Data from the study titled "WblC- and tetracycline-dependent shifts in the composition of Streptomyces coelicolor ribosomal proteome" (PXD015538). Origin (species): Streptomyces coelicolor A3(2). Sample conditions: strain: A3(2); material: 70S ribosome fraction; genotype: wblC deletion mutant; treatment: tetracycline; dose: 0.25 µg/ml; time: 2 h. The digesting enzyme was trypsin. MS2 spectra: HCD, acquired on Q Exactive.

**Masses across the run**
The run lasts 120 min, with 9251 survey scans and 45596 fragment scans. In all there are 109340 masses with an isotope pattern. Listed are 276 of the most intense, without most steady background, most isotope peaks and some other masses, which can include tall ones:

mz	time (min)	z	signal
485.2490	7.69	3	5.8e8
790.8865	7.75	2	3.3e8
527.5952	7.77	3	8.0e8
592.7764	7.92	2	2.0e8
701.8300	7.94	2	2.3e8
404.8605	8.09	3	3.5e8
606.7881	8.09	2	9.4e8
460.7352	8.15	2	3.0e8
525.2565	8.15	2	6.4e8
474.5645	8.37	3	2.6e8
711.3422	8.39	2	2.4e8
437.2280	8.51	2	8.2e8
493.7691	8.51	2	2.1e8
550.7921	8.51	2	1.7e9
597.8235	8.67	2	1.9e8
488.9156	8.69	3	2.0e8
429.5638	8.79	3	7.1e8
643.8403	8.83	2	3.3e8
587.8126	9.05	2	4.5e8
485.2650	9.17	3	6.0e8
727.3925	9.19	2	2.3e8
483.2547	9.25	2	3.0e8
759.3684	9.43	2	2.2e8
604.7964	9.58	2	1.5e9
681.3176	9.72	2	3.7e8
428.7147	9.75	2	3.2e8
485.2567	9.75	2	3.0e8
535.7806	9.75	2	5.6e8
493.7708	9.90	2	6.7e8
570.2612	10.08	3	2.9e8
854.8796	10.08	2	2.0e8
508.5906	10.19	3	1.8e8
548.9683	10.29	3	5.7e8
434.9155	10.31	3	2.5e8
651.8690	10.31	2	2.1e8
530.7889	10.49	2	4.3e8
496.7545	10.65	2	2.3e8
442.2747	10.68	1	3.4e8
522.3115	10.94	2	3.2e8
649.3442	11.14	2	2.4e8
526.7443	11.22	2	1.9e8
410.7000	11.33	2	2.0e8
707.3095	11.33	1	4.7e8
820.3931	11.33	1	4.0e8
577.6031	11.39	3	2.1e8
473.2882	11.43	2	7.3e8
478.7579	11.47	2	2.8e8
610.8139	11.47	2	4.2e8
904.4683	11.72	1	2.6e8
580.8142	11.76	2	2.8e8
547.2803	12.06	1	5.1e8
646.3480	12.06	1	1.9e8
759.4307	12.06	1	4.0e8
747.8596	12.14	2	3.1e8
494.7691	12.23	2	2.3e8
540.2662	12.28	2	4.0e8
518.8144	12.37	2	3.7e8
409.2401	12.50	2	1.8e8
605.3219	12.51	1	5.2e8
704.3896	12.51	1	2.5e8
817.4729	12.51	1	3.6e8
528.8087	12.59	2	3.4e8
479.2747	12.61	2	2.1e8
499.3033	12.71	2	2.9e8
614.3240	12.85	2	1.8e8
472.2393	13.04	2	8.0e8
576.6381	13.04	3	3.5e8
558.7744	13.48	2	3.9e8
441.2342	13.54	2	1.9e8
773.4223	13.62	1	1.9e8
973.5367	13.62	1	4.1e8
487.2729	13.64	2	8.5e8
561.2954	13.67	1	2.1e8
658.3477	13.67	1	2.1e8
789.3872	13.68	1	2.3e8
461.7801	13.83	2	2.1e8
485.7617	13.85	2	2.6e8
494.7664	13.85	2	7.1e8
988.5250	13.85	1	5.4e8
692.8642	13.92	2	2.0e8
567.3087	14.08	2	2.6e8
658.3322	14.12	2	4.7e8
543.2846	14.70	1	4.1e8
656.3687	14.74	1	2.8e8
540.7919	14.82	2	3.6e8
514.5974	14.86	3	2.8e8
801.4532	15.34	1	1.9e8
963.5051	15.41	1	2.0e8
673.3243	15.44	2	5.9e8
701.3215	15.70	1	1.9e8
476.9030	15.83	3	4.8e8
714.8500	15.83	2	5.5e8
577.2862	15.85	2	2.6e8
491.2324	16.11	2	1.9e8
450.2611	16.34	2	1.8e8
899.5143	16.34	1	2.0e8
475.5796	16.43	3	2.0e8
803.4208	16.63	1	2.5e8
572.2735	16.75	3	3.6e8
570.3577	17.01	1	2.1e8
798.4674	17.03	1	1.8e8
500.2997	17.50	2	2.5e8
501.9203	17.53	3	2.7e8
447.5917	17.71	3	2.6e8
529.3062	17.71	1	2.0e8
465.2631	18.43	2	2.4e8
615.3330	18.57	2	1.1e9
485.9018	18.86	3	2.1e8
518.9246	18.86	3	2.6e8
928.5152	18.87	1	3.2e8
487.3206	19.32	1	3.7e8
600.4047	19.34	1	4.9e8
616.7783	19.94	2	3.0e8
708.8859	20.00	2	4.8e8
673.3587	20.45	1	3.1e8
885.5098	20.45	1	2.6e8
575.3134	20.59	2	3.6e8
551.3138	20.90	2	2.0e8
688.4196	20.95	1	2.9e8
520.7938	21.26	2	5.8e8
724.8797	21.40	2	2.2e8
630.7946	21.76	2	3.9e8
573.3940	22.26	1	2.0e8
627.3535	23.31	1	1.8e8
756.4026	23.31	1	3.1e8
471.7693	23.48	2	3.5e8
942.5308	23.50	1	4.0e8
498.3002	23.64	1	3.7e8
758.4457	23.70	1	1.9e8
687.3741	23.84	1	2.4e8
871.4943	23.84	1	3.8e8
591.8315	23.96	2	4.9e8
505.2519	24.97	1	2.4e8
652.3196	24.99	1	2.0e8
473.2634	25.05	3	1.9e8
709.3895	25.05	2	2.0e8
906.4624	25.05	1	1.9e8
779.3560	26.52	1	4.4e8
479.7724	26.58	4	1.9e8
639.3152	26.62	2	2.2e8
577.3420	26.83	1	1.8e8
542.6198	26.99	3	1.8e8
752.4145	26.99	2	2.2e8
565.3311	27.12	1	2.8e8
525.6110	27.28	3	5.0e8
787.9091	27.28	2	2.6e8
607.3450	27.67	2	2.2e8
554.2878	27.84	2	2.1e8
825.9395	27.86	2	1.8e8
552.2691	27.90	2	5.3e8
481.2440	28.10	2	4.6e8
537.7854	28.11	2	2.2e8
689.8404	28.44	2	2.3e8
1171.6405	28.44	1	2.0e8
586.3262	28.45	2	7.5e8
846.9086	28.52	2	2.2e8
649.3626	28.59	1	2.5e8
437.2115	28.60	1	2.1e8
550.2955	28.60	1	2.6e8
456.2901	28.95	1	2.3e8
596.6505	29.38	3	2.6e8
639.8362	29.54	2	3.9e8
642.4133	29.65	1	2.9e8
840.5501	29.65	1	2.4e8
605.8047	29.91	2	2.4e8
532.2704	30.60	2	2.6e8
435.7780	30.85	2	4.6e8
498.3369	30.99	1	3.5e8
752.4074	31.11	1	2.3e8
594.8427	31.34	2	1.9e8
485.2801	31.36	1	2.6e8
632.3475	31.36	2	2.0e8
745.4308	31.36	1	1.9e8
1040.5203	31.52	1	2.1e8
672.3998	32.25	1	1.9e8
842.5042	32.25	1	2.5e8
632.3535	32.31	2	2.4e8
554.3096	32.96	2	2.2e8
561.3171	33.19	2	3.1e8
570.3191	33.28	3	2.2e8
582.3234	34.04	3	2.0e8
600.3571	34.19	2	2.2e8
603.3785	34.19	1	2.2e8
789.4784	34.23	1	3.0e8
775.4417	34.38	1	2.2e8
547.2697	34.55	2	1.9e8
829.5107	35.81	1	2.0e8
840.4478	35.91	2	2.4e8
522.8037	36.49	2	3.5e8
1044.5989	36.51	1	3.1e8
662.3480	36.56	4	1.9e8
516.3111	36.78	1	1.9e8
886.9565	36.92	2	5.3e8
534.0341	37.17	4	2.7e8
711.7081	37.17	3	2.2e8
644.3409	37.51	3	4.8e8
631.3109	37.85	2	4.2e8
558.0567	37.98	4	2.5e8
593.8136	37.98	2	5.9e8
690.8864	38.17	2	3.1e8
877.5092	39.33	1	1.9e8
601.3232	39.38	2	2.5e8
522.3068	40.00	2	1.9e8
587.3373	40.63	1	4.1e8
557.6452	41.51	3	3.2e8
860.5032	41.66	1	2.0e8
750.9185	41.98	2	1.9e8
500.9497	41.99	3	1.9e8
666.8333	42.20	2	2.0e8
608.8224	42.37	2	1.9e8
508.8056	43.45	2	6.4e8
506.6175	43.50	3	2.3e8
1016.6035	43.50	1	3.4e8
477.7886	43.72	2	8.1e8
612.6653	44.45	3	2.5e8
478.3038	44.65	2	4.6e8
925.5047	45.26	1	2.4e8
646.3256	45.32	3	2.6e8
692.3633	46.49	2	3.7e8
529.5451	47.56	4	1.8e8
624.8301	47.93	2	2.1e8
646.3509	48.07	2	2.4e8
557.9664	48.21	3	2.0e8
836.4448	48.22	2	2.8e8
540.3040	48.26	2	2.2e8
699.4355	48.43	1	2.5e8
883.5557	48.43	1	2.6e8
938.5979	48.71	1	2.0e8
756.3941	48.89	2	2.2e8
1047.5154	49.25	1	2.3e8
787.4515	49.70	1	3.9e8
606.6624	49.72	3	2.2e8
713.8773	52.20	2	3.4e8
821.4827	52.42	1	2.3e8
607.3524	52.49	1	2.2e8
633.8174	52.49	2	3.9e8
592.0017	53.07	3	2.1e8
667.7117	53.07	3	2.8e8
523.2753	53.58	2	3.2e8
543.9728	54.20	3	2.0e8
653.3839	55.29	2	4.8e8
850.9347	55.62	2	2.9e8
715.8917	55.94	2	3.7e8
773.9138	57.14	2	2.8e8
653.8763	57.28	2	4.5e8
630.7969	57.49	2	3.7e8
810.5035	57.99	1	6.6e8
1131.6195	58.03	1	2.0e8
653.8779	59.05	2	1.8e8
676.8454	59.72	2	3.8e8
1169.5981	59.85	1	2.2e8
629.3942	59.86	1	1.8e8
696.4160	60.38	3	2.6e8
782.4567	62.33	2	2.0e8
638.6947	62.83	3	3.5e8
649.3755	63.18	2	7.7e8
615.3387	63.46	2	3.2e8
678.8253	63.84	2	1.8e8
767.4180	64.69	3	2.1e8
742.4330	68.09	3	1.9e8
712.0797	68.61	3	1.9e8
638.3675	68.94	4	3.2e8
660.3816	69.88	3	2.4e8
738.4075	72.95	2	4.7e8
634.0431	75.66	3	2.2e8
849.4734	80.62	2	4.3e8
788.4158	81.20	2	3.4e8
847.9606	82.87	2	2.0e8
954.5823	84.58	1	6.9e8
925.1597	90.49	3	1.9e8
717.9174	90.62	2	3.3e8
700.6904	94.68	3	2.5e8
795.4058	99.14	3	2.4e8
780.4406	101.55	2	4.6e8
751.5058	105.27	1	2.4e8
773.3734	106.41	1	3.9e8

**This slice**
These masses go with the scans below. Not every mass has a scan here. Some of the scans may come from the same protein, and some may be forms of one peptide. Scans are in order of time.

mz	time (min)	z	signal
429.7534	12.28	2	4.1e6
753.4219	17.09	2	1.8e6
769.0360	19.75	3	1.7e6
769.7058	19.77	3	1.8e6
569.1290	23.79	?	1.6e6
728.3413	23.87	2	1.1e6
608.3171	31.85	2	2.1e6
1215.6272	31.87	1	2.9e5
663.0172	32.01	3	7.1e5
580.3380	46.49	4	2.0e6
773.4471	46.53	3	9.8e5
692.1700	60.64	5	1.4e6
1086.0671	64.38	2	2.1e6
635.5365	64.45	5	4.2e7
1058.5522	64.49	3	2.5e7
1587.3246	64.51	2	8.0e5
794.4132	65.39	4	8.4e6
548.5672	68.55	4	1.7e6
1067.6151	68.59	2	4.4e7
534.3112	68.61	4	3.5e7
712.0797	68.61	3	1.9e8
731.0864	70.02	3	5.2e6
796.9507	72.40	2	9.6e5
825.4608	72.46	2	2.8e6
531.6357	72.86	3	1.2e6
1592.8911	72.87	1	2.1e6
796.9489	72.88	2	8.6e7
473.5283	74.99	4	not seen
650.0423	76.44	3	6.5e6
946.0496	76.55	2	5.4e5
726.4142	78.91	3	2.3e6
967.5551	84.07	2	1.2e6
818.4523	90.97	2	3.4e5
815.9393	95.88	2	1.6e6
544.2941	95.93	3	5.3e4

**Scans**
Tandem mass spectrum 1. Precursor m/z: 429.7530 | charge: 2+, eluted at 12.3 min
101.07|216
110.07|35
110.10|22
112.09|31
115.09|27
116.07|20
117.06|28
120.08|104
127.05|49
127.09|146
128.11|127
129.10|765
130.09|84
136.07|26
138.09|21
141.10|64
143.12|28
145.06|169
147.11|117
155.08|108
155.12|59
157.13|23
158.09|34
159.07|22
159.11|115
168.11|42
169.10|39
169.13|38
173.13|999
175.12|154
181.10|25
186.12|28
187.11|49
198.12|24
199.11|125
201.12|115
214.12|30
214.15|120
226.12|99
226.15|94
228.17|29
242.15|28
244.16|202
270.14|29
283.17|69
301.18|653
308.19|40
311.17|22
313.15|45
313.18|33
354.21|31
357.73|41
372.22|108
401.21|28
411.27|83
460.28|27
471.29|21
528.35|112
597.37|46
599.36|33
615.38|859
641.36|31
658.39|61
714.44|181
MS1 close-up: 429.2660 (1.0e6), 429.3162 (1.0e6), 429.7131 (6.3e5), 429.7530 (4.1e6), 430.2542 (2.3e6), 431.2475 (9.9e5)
Labelled peaks:
  147.11 y1 +K
  244.16 y2 +P
  301.18 y3 +G
  528.35 y5 +VK
  615.38 y6 +S
  308.19 y6²⁺
  714.44 y7 +V
  357.73 y7²⁺
  145.06 b1 +(carb)-T
  129.10 y1-H2O
  130.09 y1-NH3
  226.15 y2-H2O
  283.17 y3-H2O
  411.27 y4-H2O
  597.37 y6-H2O
  226.12 b2-H2O
  313.15 b3-H2O
  117.06 a1
  372.22 SVKG internal
Plausible peptides: {"(carb)-TVSVKGPK": 0.90}

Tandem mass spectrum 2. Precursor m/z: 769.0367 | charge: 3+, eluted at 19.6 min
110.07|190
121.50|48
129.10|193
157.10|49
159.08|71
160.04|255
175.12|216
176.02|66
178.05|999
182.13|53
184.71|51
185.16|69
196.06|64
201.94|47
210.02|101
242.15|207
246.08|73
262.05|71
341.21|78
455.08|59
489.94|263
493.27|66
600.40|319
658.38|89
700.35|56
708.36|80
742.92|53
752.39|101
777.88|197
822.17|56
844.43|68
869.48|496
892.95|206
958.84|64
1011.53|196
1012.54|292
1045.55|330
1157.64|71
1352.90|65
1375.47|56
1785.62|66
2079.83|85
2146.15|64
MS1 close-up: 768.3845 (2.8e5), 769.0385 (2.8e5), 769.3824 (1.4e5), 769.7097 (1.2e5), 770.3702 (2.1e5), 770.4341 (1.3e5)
Labelled peaks:
  175.12 y1 +R
  658.38 y6
  869.48 y8 +PN
  708.36 y13²⁺
  844.43 y16²⁺ +GQS
  892.95 y17²⁺ +P
  159.08 b2 +TG
  110.07 imm H
Plausible peptides: {"TGSSTSPGQSPSPQHPNPTSVVR": 0.90}

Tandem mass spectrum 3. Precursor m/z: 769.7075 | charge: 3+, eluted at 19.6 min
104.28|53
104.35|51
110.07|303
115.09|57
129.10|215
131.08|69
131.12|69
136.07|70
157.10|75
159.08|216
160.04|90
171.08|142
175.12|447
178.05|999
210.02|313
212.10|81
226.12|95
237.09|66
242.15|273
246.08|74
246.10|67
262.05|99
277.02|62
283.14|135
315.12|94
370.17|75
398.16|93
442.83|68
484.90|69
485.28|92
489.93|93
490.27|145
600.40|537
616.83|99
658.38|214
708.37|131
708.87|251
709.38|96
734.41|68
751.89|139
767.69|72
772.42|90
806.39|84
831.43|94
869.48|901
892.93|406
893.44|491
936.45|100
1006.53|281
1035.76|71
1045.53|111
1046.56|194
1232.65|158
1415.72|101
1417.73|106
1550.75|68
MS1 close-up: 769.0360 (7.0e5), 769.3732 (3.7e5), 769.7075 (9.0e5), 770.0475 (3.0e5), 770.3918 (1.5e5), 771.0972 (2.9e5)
Labelled peaks:
  175.12 y1 +R
  658.38 y6
  772.42 y7 +N
  869.48 y8 +P
  1006.53 y9 +H
  1415.72 y13
  708.37 y13²⁺
  751.89 y14²⁺ +S
  936.45 y18²⁺
  159.08 b2 +TG
  246.10 b3 +S
  315.12 b4-H2O
  131.08 a2
  283.14 PGQ internal
  370.17 SPGQ internal
  110.07 imm H
  708.87 y13²⁺ 13C
Plausible peptides: {"TGSSTSPGQSPSPQHPNPTSVVR as its M+2 isotope": 0.90}

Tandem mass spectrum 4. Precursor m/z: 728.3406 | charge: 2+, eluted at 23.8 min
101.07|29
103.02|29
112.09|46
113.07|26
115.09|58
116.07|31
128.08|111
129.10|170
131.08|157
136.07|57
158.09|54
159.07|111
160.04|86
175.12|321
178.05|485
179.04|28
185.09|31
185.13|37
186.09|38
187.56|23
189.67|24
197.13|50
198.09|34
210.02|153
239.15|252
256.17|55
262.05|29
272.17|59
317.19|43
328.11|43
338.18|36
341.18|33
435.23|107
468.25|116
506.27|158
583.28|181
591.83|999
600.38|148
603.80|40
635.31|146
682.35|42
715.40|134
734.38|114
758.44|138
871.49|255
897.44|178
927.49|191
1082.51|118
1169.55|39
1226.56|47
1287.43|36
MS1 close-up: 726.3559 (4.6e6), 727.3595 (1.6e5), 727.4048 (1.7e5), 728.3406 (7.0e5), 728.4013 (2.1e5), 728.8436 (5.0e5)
Labelled peaks:
  175.12 y1 +R
  338.18 y2 +Y
  435.23 y3 +P
  506.27 y4 +A
  635.31 y5 +E
  734.38 y6 +V
  897.44 y7 +Y
  1082.51 y9 +GQ
  1169.55 y10 +S
  1226.56 y11 +G
  159.07 b2 +SA
  158.09 y1-NH3
  131.08 a2
  101.07 imm Q
  112.09 imm R-NH3
  136.07 imm Y
Plausible peptides: {"SAAGSGQYVEAPYR": 0.99}

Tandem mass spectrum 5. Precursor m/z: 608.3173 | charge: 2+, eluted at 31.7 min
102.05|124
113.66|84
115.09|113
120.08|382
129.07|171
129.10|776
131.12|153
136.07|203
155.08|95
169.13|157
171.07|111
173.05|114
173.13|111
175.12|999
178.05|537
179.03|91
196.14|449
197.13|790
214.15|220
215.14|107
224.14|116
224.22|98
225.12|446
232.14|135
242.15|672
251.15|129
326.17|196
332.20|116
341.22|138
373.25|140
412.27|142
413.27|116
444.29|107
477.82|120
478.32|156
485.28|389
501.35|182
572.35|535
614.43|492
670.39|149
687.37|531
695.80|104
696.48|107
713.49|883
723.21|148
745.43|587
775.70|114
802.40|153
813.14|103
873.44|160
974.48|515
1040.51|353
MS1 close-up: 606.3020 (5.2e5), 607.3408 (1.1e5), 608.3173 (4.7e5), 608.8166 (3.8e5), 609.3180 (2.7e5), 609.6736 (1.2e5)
Labelled peaks:
  175.12 y1 +R
  232.14 y2 +G
  444.29 y4 +LV
  572.35 y6 +GA
  687.37 y7 +D
  802.40 y8 +D
  873.44 y9 +A
  974.48 y10 +T
  242.15 b2 +QL
  224.14 b2-H2O
  225.12 b2-NH3
  326.17 b3-NH3
  214.15 a2
  341.22 GALV internal
Plausible peptides: {"QLTADDGALVGR": 0.99}

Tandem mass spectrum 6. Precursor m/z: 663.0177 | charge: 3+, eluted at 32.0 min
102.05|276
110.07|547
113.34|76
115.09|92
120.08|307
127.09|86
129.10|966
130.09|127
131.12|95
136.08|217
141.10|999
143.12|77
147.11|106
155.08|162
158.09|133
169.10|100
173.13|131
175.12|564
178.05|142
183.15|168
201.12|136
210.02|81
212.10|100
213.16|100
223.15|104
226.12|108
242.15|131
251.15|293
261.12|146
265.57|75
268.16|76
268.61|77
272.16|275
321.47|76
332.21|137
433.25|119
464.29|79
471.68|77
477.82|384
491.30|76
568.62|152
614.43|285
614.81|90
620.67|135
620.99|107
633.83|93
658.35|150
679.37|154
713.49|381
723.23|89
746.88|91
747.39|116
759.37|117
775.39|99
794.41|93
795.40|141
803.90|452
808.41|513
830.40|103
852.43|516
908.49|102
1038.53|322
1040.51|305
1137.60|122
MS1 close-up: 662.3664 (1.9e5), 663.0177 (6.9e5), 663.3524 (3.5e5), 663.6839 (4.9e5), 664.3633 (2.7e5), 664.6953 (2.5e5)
Labelled peaks:
  175.12 y1 +R
  658.35 y7
  633.83 y12²⁺
  746.88 y14²⁺ +PE
  775.39 y15²⁺ +G
  803.90 y16²⁺ +G
  852.43 y17²⁺ +P
  568.62 y17³⁺
  158.09 y1-NH3
  795.40 y16-NH3²⁺
  143.12 a2
  212.10 PGG internal
  242.15 VAA internal
  268.16 GIP internal
  102.05 imm E
  110.07 imm H
  747.39 y14²⁺ 13C
Plausible peptides: {"LGIPGGPEVTHRDVAANGAR": 0.90}

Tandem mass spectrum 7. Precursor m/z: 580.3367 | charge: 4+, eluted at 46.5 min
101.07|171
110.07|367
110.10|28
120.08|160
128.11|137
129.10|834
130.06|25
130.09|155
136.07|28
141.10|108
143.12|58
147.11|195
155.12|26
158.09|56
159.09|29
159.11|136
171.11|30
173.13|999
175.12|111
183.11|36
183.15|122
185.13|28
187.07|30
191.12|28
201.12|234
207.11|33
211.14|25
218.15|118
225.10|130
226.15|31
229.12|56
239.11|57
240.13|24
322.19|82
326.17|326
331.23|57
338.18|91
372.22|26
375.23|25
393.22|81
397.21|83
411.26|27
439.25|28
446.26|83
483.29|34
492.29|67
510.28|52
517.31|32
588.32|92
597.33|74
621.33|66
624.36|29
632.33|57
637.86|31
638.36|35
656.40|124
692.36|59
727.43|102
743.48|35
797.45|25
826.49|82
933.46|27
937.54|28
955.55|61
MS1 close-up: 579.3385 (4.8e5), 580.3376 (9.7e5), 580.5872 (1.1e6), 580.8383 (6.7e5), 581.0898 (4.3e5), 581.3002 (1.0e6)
Labelled peaks:
  147.11 y1 +K
  218.15 y2 +A
  331.23 y3 +I
  446.26 y4 +D
  656.40 y6 +PI
  727.43 y7 +A
  826.49 y8 +V
  201.12 b2 +TV
  129.10 y1-H2O
  130.09 y1-NH3
  624.36 y12-NH3²⁺
  183.11 b2-H2O
  637.86 b13-H2O²⁺
  638.36 b13-NH3²⁺
  173.13 a2
  326.17 PID internal
  338.18 HTV internal
  372.22 SVKG internal
  397.21 APID internal
  439.25 PIDI internal
  483.29 PKGSL internal
  110.07 imm H
Plausible peptides: {"TVSVKGPKGSLTHTVVAPIDIAK": 0.90}

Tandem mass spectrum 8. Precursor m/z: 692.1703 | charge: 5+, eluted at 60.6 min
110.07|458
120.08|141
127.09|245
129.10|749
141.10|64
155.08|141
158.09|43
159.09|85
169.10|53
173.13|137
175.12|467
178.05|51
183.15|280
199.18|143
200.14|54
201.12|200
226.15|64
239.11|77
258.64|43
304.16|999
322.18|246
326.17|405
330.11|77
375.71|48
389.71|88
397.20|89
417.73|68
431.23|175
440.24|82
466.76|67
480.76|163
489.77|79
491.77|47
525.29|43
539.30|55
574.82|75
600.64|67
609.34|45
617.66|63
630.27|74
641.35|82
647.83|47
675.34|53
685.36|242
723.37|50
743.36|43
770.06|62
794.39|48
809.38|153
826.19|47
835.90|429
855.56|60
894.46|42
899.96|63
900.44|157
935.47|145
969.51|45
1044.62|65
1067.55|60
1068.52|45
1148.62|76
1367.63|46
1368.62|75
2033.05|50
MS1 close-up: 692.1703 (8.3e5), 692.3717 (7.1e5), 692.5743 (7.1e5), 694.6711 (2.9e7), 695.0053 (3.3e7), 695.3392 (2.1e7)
Labelled peaks:
  175.12 y1 +R
  304.16 y2 +E
  630.27 y5 +PND
  685.36 y12²⁺
  835.90 y15²⁺ +GED
  899.96 y16²⁺ +K
  935.47 y17²⁺ +A
  770.06 y21³⁺
  155.08 b2 +GP
  641.35 b7
  389.71 b8²⁺ +H
  440.24 b9²⁺ +T
  489.77 b10²⁺ +V
  539.30 b11²⁺ +V
  1148.62 b12 +A
  574.82 b12²⁺
  158.09 y1-NH3
  647.83 y11-H2O²⁺
  322.18 b4-H2O
  431.23 b9-H2O²⁺
  480.76 b10-H2O²⁺
  127.09 a2
  141.10 AP-CO internal
  169.10 AP internal
  173.13 SL-CO internal
  200.14 AK internal
  201.12 SL internal
  226.15 PK internal
  239.11 TH internal
  326.17 PID internal
  397.20 APID internal
  110.07 imm H
Plausible peptides: {"GPKGSLTHTVVAPIDIAKGEDGVLNVTRPNDER as its M+1 isotope": 0.90}

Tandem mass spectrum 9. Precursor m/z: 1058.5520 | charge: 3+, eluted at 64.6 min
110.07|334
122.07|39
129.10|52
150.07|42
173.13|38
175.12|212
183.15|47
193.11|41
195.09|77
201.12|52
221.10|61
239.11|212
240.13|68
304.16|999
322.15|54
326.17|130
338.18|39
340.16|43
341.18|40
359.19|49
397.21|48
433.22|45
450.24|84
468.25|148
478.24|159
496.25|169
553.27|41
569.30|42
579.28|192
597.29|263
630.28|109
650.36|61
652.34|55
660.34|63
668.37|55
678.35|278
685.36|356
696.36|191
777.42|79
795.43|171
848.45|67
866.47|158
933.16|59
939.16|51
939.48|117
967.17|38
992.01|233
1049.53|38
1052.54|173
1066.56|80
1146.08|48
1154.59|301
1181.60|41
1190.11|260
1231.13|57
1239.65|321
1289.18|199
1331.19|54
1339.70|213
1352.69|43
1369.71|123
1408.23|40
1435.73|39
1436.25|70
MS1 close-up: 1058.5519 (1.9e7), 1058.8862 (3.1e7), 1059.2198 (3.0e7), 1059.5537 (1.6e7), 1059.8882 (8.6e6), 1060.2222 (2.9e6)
Labelled peaks:
  175.12 y1 +R
  304.16 y2 +E
  630.28 y5 +PND
  1369.71 y12
  685.36 y12²⁺
  992.01 y18²⁺
  1049.53 y19²⁺ +D
  1154.59 y21²⁺ +PI
  1190.11 y22²⁺ +A
  1239.65 y23²⁺ +V
  1289.18 y24²⁺ +V
  1339.70 y25²⁺ +T
  1408.23 y26²⁺ +H
  359.19 b4
  496.25 b5 +H
  597.29 b6 +T
  696.36 b7 +V
  795.43 b8 +V
  866.47 b9 +A
  1435.73 b28²⁺
  1352.69 y12-NH3
  1146.08 y21-NH3²⁺
  1181.60 y22-NH3²⁺
  1231.13 y23-NH3²⁺
  1331.19 y25-NH3²⁺
  240.13 b3-H2O
  341.18 b4-H2O
  478.24 b5-H2O
  579.28 b6-H2O
  678.35 b7-H2O
  777.42 b8-H2O
  848.45 b9-H2O
  468.25 a5
  569.30 a6
  668.37 a7
  1052.54 prec-H2O³⁺
  173.13 SL-CO internal
  201.12 SL internal
  221.10 TH-H2O internal
  239.11 TH internal
  322.15 THT-H2O internal
  326.17 PID internal
  338.18 HTV internal
  340.16 THT internal
  397.21 APID internal
  110.07 imm H
Plausible peptides: {"GSLTHTVVAPIDIAKGEDGVLNVTRPNDER": 0.90}

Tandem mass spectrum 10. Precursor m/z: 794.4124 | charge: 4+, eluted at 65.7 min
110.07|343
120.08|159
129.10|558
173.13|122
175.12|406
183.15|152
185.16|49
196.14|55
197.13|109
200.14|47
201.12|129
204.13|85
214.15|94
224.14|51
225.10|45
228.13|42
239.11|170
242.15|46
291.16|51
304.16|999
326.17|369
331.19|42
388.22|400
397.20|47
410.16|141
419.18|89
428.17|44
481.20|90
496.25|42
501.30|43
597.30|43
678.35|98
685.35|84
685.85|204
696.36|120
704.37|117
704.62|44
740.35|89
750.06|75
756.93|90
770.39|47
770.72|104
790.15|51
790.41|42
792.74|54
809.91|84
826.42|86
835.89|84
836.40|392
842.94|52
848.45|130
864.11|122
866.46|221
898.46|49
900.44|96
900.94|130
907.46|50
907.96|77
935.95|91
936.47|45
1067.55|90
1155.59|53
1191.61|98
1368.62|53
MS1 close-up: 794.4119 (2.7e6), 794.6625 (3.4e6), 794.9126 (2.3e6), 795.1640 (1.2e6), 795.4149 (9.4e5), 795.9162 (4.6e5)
Compared with scan 9, the neutral mass is about 0.99 Da heavier. The peaks in common include that scan's b5, b6, b7, b9, y1 and y2. Moved by the same mass, divided by the ion's charge: scan 9's y12²⁺ to 685.85.
Labelled peaks:
  175.12 y1 +R
  304.16 y2 +E
  419.18 y3 +D
  685.85 y12²⁺
  836.40 y15²⁺ +GED
  900.44 y16²⁺ +K
  935.95 y17²⁺ +A
  770.39 y21³⁺
  496.25 b5
  597.30 b6 +T
  696.36 b7 +V
  866.46 b9 +VA
  1191.61 b12 +PID
  678.35 b7-H2O
  848.45 b9-H2O
  790.15 prec-NH3⁴⁺
  173.13 SL-CO internal
  200.14 AK internal
  201.12 SL internal
  228.13 LN internal
  239.11 TH internal
  326.17 PID internal
  397.20 APID internal
  110.07 imm H
  770.72 y21³⁺ 13C
  790.41 prec-NH3⁴⁺ 13C
  900.94 y16²⁺ 13C
Plausible peptides: {"GSLTHTVVAPIDIAKGEDGVLNVTRPN(deam)DER": 0.55, "GSLTHTVVAPIDIAKGEDGVLN(deam)VTRPNDER": 0.30}

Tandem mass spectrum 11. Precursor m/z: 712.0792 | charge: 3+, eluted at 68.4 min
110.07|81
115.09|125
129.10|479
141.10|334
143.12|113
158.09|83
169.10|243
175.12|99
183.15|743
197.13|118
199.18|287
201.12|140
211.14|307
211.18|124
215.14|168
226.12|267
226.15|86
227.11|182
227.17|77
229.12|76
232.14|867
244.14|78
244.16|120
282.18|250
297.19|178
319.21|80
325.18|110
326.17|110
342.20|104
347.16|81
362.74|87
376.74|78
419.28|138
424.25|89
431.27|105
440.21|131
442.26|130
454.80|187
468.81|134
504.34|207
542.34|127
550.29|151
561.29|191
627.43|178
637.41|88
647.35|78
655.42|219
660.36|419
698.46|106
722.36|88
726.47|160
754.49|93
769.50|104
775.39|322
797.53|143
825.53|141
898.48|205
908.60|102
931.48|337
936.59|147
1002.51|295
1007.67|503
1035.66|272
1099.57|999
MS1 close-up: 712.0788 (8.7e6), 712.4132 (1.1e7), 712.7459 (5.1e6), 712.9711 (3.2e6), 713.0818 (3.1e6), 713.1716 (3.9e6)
Labelled peaks:
  175.12 y1 +R
  232.14 y2 +G
  347.16 y3 +D
  561.29 y5 +TI
  660.36 y6 +V
  775.39 y7 +D
  931.48 y9 +GV
  1002.51 y10 +A
  1099.57 y11 +P
  550.29 y11²⁺
  244.14 b2 +SR
  542.34 b5 +IGK
  655.42 b6 +L
  376.74 b7²⁺ +P
  936.59 b9 +IA
  1035.66 b10 +V
  158.09 y1-NH3
  227.11 b2-NH3
  637.41 b6-H2O
  319.21 b6-H2O²⁺
  627.43 a6
  908.60 a9
  1007.67 a10
  141.10 PA-CO internal
  169.10 PA internal
  183.15 LP-CO internal
  197.13 VP internal
  201.12 VT internal
  211.14 LP internal
  215.14 TI internal
  226.12 PAG internal
  229.12 ID internal
  282.18 PIA internal
  325.18 VPAG internal
  440.21 PAGVD internal
Plausible peptides: {"SRIGKLPIAVPAGVDVTIDGR": 0.99}

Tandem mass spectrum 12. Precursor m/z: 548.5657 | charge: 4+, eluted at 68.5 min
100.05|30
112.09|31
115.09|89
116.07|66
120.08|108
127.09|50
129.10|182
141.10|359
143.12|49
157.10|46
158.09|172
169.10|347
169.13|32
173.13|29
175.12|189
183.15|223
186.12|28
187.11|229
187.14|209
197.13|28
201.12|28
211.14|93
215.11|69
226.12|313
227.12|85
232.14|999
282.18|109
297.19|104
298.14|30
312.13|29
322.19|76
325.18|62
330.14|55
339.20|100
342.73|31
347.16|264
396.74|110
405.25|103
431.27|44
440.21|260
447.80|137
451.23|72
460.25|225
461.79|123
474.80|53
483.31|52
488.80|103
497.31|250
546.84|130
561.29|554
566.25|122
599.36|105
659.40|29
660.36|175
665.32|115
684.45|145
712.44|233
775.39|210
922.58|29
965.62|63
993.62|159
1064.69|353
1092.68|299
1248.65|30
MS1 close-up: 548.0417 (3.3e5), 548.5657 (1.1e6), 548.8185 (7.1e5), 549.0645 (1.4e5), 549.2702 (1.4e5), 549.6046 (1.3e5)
Labelled peaks:
  175.12 y1 +R
  232.14 y2 +G
  347.16 y3 +D
  460.25 y4 +I
  561.29 y5 +T
  660.36 y6 +V
  775.39 y7 +D
  599.36 b5
  712.44 b6 +L
  405.25 b7²⁺ +P
  922.58 b8 +I
  461.79 b8²⁺
  993.62 b9 +A
  497.31 b9²⁺
  1092.68 b10 +V
  546.84 b10²⁺
  659.40 b13²⁺ +PAG
  158.09 y1-NH3
  215.11 y2-NH3
  330.14 y3-NH3
  396.74 b7-NH3²⁺
  488.80 b9-NH3²⁺
  684.45 a6
  965.62 a9
  1064.69 a10
  129.10 GV-CO internal
  141.10 PA-CO internal
  157.10 GV internal
  169.10 PA internal
  169.13 VP-CO internal
  173.13 VT-CO internal
  183.15 LP-CO internal
  186.12 GK internal
  197.13 VP internal
  201.12 VT internal
  211.14 LP internal
  226.12 PAG internal
  282.18 PIA internal
  325.18 VPAG internal
  440.21 PAGVD internal
  112.09 imm R-NH3
Plausible peptides: {"(cam)-SRIGKLPIAVPAGVDVTIDGR": 0.45, "SRIGK(cam)LPIAVPAGVDVTIDGR": 0.25}

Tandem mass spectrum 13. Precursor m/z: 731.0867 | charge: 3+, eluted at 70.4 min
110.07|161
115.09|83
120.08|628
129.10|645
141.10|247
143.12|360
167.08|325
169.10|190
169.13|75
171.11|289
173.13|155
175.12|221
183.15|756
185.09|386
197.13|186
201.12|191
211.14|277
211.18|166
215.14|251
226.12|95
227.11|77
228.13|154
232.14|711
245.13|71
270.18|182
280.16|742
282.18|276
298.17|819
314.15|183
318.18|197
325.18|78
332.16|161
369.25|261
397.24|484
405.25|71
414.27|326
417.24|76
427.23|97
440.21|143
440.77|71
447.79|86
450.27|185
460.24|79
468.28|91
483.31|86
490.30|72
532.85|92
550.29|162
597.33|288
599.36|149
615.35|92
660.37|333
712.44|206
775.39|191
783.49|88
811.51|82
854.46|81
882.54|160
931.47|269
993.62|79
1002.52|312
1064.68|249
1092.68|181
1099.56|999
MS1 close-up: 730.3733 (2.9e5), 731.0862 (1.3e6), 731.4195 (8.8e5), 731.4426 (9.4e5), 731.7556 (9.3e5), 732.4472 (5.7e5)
Against scan 11, this peptide measures about 57.02 Da heavier. The peaks in common include that scan's y1, y2, y6, y7, y9, y10, y11 and y11²⁺. Moved by the same mass, divided by the ion's charge: that scan's b5 to 599.36, b6 to 712.44, b7²⁺ to 405.25, b9 to 993.62, b10 to 1092.68.
Labelled peaks:
  175.12 y1 +R
  232.14 y2 +G
  660.37 y6
  775.39 y7 +D
  931.47 y9 +GV
  1002.52 y10 +A
  1099.56 y11 +P
  550.29 y11²⁺
  599.36 b5
  712.44 b6 +L
  405.25 b7²⁺ +P
  993.62 b9 +IA
  1092.68 b10 +V
  227.11 b2-NH3
  1064.68 a10
  226.12 PAG internal
  228.13 AGV internal
  282.18 PIA internal
  325.18 VPAG internal
  440.21 PAGVD internal
Plausible peptides: {"SRIGK(cam)LPIAVPAGVDVTIDGR": 0.60}

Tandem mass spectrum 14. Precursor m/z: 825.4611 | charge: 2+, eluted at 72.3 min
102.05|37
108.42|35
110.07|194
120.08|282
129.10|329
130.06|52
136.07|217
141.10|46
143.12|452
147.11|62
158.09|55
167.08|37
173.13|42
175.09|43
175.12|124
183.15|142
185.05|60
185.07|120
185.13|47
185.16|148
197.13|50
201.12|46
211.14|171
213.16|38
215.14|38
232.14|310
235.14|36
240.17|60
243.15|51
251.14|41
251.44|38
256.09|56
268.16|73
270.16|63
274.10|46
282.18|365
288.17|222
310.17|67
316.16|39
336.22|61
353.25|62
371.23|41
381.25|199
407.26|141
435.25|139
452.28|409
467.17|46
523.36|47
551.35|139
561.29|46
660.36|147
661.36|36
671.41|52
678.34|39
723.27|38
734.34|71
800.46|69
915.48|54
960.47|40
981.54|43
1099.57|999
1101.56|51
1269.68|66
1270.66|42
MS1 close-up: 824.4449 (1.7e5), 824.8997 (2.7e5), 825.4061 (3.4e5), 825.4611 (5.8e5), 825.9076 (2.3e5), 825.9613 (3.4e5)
Against scan 11, this peptide measures about 484.31 Da lighter. Shared peaks include that scan's y1, y2, y5, y6 and y11. Shifted by that mass: that scan's b9 to 452.28 (b4 here), b10 to 551.35 (b5 here).
Labelled peaks:
  175.12 y1 +R
  232.14 y2 +G
  561.29 y5 +TID
  660.36 y6 +V
  1099.57 y11
  1269.68 y13 +AV
  268.16 b2 +(cam)-LP
  381.25 b3 +I
  452.28 b4 +A
  551.35 b5 +V
  158.09 y1-NH3
  143.12 a1
  240.17 a2
  353.25 a3
  523.36 a5
  173.13 VT-CO internal
  183.15 PI-CO internal
  185.13 IA internal
  197.13 VP internal
  201.12 VT internal
  211.14 PI internal
  215.14 TI internal
  282.18 PIA internal
Plausible peptides: {"(cam)-LPIAVPAGVDVTIDGR": 0.75}

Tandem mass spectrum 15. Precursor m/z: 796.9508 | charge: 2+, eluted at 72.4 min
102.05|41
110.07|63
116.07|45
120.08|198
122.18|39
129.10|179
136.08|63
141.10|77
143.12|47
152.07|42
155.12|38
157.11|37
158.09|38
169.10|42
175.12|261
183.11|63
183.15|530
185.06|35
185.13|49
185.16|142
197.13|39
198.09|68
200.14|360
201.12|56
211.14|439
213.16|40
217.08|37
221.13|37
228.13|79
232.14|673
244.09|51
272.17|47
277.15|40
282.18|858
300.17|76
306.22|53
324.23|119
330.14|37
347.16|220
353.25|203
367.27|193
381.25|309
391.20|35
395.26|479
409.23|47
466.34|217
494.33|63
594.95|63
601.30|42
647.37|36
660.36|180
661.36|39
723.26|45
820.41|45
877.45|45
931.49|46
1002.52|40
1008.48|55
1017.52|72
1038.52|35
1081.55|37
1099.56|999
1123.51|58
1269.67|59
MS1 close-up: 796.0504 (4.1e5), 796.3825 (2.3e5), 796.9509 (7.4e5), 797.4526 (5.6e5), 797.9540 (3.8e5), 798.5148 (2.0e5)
Compared with scan 11, the neutral mass is about 541.33 Da lighter. Shared peaks include that scan's y1, y2, y3, y6, y10 and y11. Shifted by that mass: scan 11's b9 to 395.26 (b4 here), b10 to 494.33 (b5 here).
Labelled peaks:
  175.12 y1 +R
  232.14 y2 +G
  347.16 y3 +D
  660.36 y6 +VTI
  1002.52 y10
  1099.56 y11 +P
  1269.67 y13 +AV
  211.14 b2 +LP
  324.23 b3 +I
  395.26 b4 +A
  494.33 b5 +V
  157.11 y1-H2O
  158.09 y1-NH3
  330.14 y3-NH3
  1081.55 y11-H2O
  306.22 b3-H2O
  183.15 a2
  367.27 a4
  466.34 a5
  141.10 PA-CO internal
  169.10 PA internal
  183.11 VT-H2O internal
  185.13 IA internal
  197.13 VP internal
  201.12 VT internal
  228.13 AGV internal
  282.18 PIA internal
  381.25 PIAV internal
Plausible peptides: {"LPIAVPAGVDVTIDGR": 0.99}

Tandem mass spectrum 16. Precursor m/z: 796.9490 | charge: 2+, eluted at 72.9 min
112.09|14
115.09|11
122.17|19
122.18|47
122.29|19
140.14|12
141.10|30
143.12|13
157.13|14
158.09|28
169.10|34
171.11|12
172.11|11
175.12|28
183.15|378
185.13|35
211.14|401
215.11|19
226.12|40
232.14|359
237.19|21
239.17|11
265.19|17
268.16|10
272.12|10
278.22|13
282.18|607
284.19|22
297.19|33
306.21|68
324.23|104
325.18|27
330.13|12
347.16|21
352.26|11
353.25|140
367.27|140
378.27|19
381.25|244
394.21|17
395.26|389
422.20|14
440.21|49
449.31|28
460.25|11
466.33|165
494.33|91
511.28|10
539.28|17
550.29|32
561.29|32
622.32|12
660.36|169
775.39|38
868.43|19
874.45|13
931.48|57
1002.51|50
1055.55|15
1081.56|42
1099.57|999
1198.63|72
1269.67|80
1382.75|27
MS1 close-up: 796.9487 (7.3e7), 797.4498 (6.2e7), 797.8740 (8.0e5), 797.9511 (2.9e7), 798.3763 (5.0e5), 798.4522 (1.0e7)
The same precursor as scan 15. Recurring here: that scan's b5, y1, y2, y3, y6, y10, y11 and y13.
Labelled peaks:
  175.12 y1 +R
  232.14 y2 +G
  347.16 y3 +D
  460.25 y4 +I
  561.29 y5 +T
  660.36 y6 +V
  775.39 y7 +D
  874.45 y8 +V
  931.48 y9 +G
  1002.51 y10 +A
  1099.57 y11 +P
  550.29 y11²⁺
  1198.63 y12 +V
  1269.67 y13 +A
  1382.75 y14 +I
  211.14 b2 +LP
  324.23 b3 +I
  395.26 b4 +A
  494.33 b5 +V
  158.09 y1-NH3
  215.11 y2-NH3
  1081.56 y11-H2O
  306.21 b3-H2O
  183.15 a2
  367.27 a4
  466.33 a5
  141.10 PA-CO internal
  143.12 AV-CO internal
  157.13 IA-CO internal
  169.10 PA internal
  171.11 AV internal
  185.13 IA internal
  226.12 PAG internal
  268.16 AVP internal
  272.12 GVD internal
  282.18 PIA internal
  284.19 IAV internal
  325.18 VPAG internal
  381.25 PIAV internal
  440.21 PAGVD internal
  539.28 PAGVDV internal
  112.09 imm R-NH3
Plausible peptides: {"LPIAVPAGVDVTIDGR": 0.99}

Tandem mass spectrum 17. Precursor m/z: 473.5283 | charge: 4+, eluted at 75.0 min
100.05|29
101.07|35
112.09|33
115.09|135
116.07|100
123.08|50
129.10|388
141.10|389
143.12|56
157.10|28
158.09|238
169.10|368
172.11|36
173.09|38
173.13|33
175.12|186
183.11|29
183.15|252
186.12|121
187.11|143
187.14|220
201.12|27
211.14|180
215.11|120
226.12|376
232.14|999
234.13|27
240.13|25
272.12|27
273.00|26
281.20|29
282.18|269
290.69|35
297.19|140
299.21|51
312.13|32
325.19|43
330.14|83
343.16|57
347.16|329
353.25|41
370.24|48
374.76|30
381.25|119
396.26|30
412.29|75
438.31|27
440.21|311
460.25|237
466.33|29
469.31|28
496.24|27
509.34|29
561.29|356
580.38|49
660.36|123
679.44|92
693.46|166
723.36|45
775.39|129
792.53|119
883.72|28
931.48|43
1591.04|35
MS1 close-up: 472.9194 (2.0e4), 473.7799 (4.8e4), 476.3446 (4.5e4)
Compared with scan 11, the neutral mass is about 243.13 Da lighter. Recurring here: that scan's y1, y2, y3, y5, y6, y7 and y9. Moved by the same mass: scan 11's b5 to 299.21 (b3 here), b6 to 412.29 (b4 here), b9 to 693.46 (b7 here), b10 to 792.53 (b8 here).
Labelled peaks:
  175.12 y1 +R
  232.14 y2 +G
  347.16 y3 +D
  460.25 y4 +I
  561.29 y5 +T
  660.36 y6 +V
  775.39 y7 +D
  931.48 y9 +GV
  299.21 b3 +IGK
  412.29 b4 +L
  509.34 b5 +P
  693.46 b7 +IA
  792.53 b8 +V
  158.09 y1-NH3
  215.11 y2-NH3
  330.14 y3-NH3
  281.20 b3-H2O
  282.18 b3-NH3
  141.10 b3-H2O²⁺
  143.12 a2
  129.10 GV-CO internal
  157.10 GV internal
  169.10 PA internal
  173.13 VT-CO internal
  183.11 VT-H2O internal
  183.15 LP-CO internal
  186.12 GK internal
  201.12 VT internal
  211.14 LP internal
  226.12 PAG internal
  272.12 GVD internal
  325.19 VPAG internal
  343.16 AGVD internal
  381.25 PIAV internal
  440.21 PAGVD internal
  112.09 imm R-NH3
Plausible peptides: {"IGKLPIAVPAGVDVTIDGR": 0.95}

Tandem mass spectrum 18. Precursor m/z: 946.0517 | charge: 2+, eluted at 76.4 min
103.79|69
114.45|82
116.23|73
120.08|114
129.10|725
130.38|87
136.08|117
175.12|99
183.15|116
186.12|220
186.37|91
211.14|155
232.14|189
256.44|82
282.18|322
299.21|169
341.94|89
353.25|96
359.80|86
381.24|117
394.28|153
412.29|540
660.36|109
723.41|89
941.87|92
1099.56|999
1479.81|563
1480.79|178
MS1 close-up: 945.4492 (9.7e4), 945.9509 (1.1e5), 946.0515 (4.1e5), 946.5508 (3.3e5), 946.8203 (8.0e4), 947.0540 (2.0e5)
Same neutral mass as scan 17, in a different charge state. Recurring here: scan 17's b3, b4, y1, y2 and y6.
Labelled peaks:
  175.12 y1 +R
  232.14 y2 +G
  660.36 y6
  1099.56 y11
  1479.81 y15
  299.21 b3 +IGK
  412.29 b4 +L
  282.18 b3-NH3
  394.28 b4-H2O
  183.15 LP-CO internal
  186.12 GK internal
  211.14 LP internal
  381.24 PIAV internal
Plausible peptides: {"IGKLPIAVPAGVDVTIDGR": 0.90}

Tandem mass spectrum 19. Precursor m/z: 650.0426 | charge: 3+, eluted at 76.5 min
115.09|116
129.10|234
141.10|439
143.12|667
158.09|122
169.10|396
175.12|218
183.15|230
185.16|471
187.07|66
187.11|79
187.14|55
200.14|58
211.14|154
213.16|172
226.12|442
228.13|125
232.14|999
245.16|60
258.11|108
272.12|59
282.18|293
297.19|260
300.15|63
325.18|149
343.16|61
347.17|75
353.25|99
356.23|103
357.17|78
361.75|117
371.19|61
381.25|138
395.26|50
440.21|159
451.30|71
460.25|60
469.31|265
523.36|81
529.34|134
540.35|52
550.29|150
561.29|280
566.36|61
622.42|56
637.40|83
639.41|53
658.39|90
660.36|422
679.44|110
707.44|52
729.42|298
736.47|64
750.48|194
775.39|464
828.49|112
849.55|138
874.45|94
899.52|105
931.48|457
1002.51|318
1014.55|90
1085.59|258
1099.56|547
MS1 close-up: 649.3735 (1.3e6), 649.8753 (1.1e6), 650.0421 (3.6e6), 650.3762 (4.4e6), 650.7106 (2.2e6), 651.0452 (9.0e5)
Compared with scan 18, this peptide measures about 57.02 Da heavier. The peaks in common include that scan's y1, y2, y6 and y11. Shifted by that mass: scan 18's b3 to 356.23, b4 to 469.31.
Labelled peaks:
  175.12 y1 +R
  232.14 y2 +G
  347.17 y3 +D
  460.25 y4 +I
  561.29 y5 +T
  660.36 y6 +V
  775.39 y7 +D
  874.45 y8 +V
  931.48 y9 +G
  1002.51 y10 +A
  1099.56 y11 +P
  550.29 y11²⁺
  228.13 b2 +(cam)-IG
  356.23 b3 +K
  469.31 b4 +L
  566.36 b5 +P
  679.44 b6 +I
  750.48 b7 +A
  849.55 b8 +V
  158.09 y1-NH3
  451.30 b4-H2O
  143.12 a1
  200.14 a2
  141.10 PA-CO internal
  169.10 PA internal
  183.15 LP-CO internal
  211.14 LP internal
  226.12 PAG internal
  272.12 GVD internal
  282.18 PIA internal
  325.18 VPAG internal
  343.16 AGVD internal
  371.19 GVDV internal
  381.25 PIAV internal
  395.26 LPIA internal
  440.21 PAGVD internal
Plausible peptides: {"(cam)-IGKLPIAVPAGVDVTIDGR": 0.70}

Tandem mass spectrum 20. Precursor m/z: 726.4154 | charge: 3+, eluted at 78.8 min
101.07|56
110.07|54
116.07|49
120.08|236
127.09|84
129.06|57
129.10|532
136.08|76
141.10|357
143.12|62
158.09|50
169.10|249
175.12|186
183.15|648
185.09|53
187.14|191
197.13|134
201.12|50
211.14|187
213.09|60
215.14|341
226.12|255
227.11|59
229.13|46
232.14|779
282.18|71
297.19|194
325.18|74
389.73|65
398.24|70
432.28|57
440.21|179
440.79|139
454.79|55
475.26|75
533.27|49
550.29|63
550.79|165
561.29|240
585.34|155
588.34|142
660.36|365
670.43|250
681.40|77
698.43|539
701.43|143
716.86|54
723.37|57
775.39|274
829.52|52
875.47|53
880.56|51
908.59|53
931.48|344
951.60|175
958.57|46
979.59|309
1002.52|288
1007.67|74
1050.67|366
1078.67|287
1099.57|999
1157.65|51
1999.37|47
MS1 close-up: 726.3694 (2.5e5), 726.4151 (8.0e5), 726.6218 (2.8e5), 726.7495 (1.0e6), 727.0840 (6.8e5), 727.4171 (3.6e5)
Against scan 11, this peptide measures about 43.01 Da heavier. Recurring here: scan 11's y2, y5, y6, y7, y9, y10, y11 and y11²⁺. Moved by the same mass, divided by the ion's charge: scan 11's b5 to 585.34, b6 to 698.43, b7²⁺ to 398.24, b9 to 979.59, b10 to 1078.67.
Labelled peaks:
  175.12 y1 +R
  232.14 y2 +G
  561.29 y5 +TID
  660.36 y6 +V
  775.39 y7 +D
  931.48 y9 +GV
  1002.52 y10 +A
  1099.57 y11 +P
  550.29 y11²⁺
  585.34 b5
  698.43 b6 +L
  398.24 b7²⁺ +P
  454.79 b8²⁺ +I
  979.59 b9 +A
  1078.67 b10 +V
  158.09 y1-NH3
  227.11 b2-NH3
  681.40 b6-NH3
  389.73 b7-NH3²⁺
  670.43 a6
  951.60 a9
  1050.67 a10
  101.07 AG-CO internal
  129.06 AG internal
  141.10 PA-CO internal
  169.10 PA internal
  183.15 LP-CO internal
  187.14 TI-CO internal
  197.13 VP internal
  201.12 VT internal
  211.14 LP internal
  215.14 TI internal
  226.12 PAG internal
  282.18 PIA internal
  325.18 VPAG internal
  440.21 PAGVD internal
Plausible peptides: {"SRIGK(carb)LPIAVPAGVDVTIDGR": 0.65, "(carb)-SRIGKLPIAVPAGVDVTIDGR": 0.15}

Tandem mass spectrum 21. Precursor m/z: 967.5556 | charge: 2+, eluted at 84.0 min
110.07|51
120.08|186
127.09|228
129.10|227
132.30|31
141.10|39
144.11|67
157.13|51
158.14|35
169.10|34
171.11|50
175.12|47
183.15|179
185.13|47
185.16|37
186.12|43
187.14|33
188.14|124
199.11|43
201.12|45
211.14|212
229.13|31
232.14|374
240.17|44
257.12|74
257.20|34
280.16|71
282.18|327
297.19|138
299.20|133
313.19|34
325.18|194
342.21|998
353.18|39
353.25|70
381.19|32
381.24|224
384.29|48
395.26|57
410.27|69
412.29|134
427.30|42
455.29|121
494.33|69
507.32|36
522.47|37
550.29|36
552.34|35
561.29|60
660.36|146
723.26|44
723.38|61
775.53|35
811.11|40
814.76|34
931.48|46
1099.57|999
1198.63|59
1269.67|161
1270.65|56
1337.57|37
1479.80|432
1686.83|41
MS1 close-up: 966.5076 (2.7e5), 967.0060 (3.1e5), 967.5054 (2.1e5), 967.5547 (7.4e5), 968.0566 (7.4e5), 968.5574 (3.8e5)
Labelled peaks:
  175.12 y1 +R
  232.14 y2 +G
  561.29 y5 +TID
  660.36 y6 +V
  931.48 y9 +GVD
  1099.57 y11 +PA
  550.29 y11²⁺
  1198.63 y12 +V
  1269.67 y13 +A
  1479.80 y15 +PI
  171.11 b2 +IG
  342.21 b3 +K(carb)
  455.29 b4 +L
  552.34 b5 +P
  325.18 b3-NH3
  427.30 a4
  141.10 PA-CO internal
  157.13 IA-CO internal
  169.10 PA internal
  183.15 LP-CO internal
  185.13 IA internal
  201.12 VT internal
  211.14 LP internal
  229.13 GK(carb) internal
  282.18 PIA internal
  381.24 PIAV internal
  395.26 LPIA internal
Plausible peptides: {"IGK(carb)LPIAVPAGVDVTIDGR": 0.45, "(carb)-IGKLPIAVPAGVDVTIDGR": 0.40}

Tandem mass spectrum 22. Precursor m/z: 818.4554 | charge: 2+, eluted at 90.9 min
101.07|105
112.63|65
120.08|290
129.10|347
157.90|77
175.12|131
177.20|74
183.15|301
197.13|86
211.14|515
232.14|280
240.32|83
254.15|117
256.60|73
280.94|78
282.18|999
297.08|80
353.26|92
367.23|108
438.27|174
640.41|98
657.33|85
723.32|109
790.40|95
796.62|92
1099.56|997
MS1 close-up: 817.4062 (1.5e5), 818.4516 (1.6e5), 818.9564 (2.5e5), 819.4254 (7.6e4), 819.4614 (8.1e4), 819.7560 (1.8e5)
Labelled peaks:
  175.12 y1 +R
  232.14 y2 +G
  1099.56 y11
  254.15 b2 +(carb)-LP
  367.23 b3 +I
  438.27 b4 +A
  129.10 a1
  282.18 PIA internal
Plausible peptides: {"(carb)-LPIAVPAGVDVTIDGR": 0.35}

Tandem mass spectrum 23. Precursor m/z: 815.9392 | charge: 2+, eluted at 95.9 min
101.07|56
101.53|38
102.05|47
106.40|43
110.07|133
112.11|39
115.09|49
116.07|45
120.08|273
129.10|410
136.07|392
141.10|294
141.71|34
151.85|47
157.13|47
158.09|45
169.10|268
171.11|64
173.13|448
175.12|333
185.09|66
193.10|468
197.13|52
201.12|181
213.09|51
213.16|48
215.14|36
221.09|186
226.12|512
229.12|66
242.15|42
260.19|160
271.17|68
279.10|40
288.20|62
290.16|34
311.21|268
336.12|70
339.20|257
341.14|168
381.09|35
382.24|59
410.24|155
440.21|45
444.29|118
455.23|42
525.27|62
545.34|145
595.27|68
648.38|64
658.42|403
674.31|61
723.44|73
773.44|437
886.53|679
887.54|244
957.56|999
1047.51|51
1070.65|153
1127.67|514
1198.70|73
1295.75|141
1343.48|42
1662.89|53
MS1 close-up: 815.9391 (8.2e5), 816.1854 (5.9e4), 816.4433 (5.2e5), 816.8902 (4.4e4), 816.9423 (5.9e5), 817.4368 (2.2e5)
Labelled peaks:
  175.12 y1 +R
  288.20 y2 +I
  444.29 y4 +GV
  545.34 y5 +T
  658.42 y6 +I
  773.44 y7 +D
  886.53 y8 +L
  957.56 y9 +A
  1070.65 y10 +L
  1127.67 y11 +G
  1198.70 y12 +A
  1295.75 y13 +P
  648.38 y13²⁺
  221.09 b2 +GY
  336.12 b3 +D
  674.31 b7
  158.09 y1-NH3
  271.17 y2-NH3
  193.10 a2
  141.10 PA-CO internal
  169.10 PA internal
  171.11 GL internal
  185.09 DP-CO internal
  197.13 IT-H2O internal
  201.12 LD-CO internal
  213.09 DP internal
  213.16 VI internal
  215.14 IT internal
  226.12 PAG internal
  229.12 LD internal
  242.15 AGL internal
  279.10 YD internal
  339.20 PAGL internal
  341.14 DPAG internal
  410.24 PAGLA internal
  136.07 imm Y
Plausible peptides: {"GYDPAGLALDITGVIR": 0.99}

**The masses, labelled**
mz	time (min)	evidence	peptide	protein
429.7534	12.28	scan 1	(carb)-TVSVKGPK	rplF
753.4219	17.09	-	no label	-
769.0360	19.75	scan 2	TGSSTSPGQSPSPQHPNPTSVVR	Hydrolase (Q9X931)
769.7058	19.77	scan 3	TGSSTSPGQSPSPQHPNPTSVVR as its M+2 isotope	Hydrolase (Q9X931)
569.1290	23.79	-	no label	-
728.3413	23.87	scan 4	SAAGSGQYVEAPYR	Hydrolase (Q9X931)
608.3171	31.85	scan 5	QLTADDGALVGR	Hydrolase (Q9X931)
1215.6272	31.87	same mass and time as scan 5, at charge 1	QLTADDGALVGR	Hydrolase (Q9X931)
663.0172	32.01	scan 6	LGIPGGPEVTHRDVAANGAR	Hydrolase (Q9X931)
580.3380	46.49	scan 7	TVSVKGPKGSLTHTVVAPIDIAK	rplF
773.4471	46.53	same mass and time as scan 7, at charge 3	TVSVKGPKGSLTHTVVAPIDIAK	rplF
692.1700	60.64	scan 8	GPKGSLTHTVVAPIDIAKGEDGVLNVTRPNDER as its M+1 isotope	rplF
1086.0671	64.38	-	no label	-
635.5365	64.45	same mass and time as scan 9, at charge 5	GSLTHTVVAPIDIAKGEDGVLNVTRPNDER	rplF
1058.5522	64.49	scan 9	GSLTHTVVAPIDIAKGEDGVLNVTRPNDER	rplF
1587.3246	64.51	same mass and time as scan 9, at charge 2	GSLTHTVVAPIDIAKGEDGVLNVTRPNDER	rplF
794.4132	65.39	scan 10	GSLTHTVVAPIDIAKGEDGVLNVTRPN(deam)DER (site uncertain)	rplF
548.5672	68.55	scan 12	(cam)-SRIGKLPIAVPAGVDVTIDGR (only a guess)	rplF, if the peptide is right
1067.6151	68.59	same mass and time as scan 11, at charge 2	SRIGKLPIAVPAGVDVTIDGR	rplF
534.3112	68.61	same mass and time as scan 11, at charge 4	SRIGKLPIAVPAGVDVTIDGR	rplF
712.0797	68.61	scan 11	SRIGKLPIAVPAGVDVTIDGR	rplF
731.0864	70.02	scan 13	SRIGK(cam)LPIAVPAGVDVTIDGR (uncertain)	rplF, if the peptide is right
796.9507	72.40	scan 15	LPIAVPAGVDVTIDGR	rplF
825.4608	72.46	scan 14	(cam)-LPIAVPAGVDVTIDGR (uncertain)	rplF, if the peptide is right
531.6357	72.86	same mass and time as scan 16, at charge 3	LPIAVPAGVDVTIDGR	rplF
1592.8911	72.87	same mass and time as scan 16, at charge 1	LPIAVPAGVDVTIDGR	rplF
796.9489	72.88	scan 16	LPIAVPAGVDVTIDGR	rplF
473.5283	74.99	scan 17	IGKLPIAVPAGVDVTIDGR	rplF
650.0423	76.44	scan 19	(cam)-IGKLPIAVPAGVDVTIDGR (uncertain)	rplF, if the peptide is right
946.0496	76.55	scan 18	IGKLPIAVPAGVDVTIDGR	rplF
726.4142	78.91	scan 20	SRIGK(carb)LPIAVPAGVDVTIDGR (uncertain)	rplF, if the peptide is right
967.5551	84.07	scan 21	IGK(carb)LPIAVPAGVDVTIDGR (site uncertain)	rplF
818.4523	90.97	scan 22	(carb)-LPIAVPAGVDVTIDGR (only a guess)	rplF, if the peptide is right
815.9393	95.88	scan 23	GYDPAGLALDITGVIR	Hydrolase (Q9X931)
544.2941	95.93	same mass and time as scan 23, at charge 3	GYDPAGLALDITGVIR	Hydrolase (Q9X931)

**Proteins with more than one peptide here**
- Scans 1, 7, 8, 9, 10, 11, 15, 16, 17, 18 and 21: 7 peptides of Large ribosomal subunit protein uL6 (rplF, P46786). These scans cover residues 2-60 of its 179 residues. Scans 12, 13, 14, 19, 20 and 22 may belong here too.
- Scans 2, 3, 4, 5, 6 and 23: 5 peptides of Hydrolase (SCO3566, Q9X931). These scans cover residues 2-44, 100-115, 188-199 and 277-290 of its 324 residues.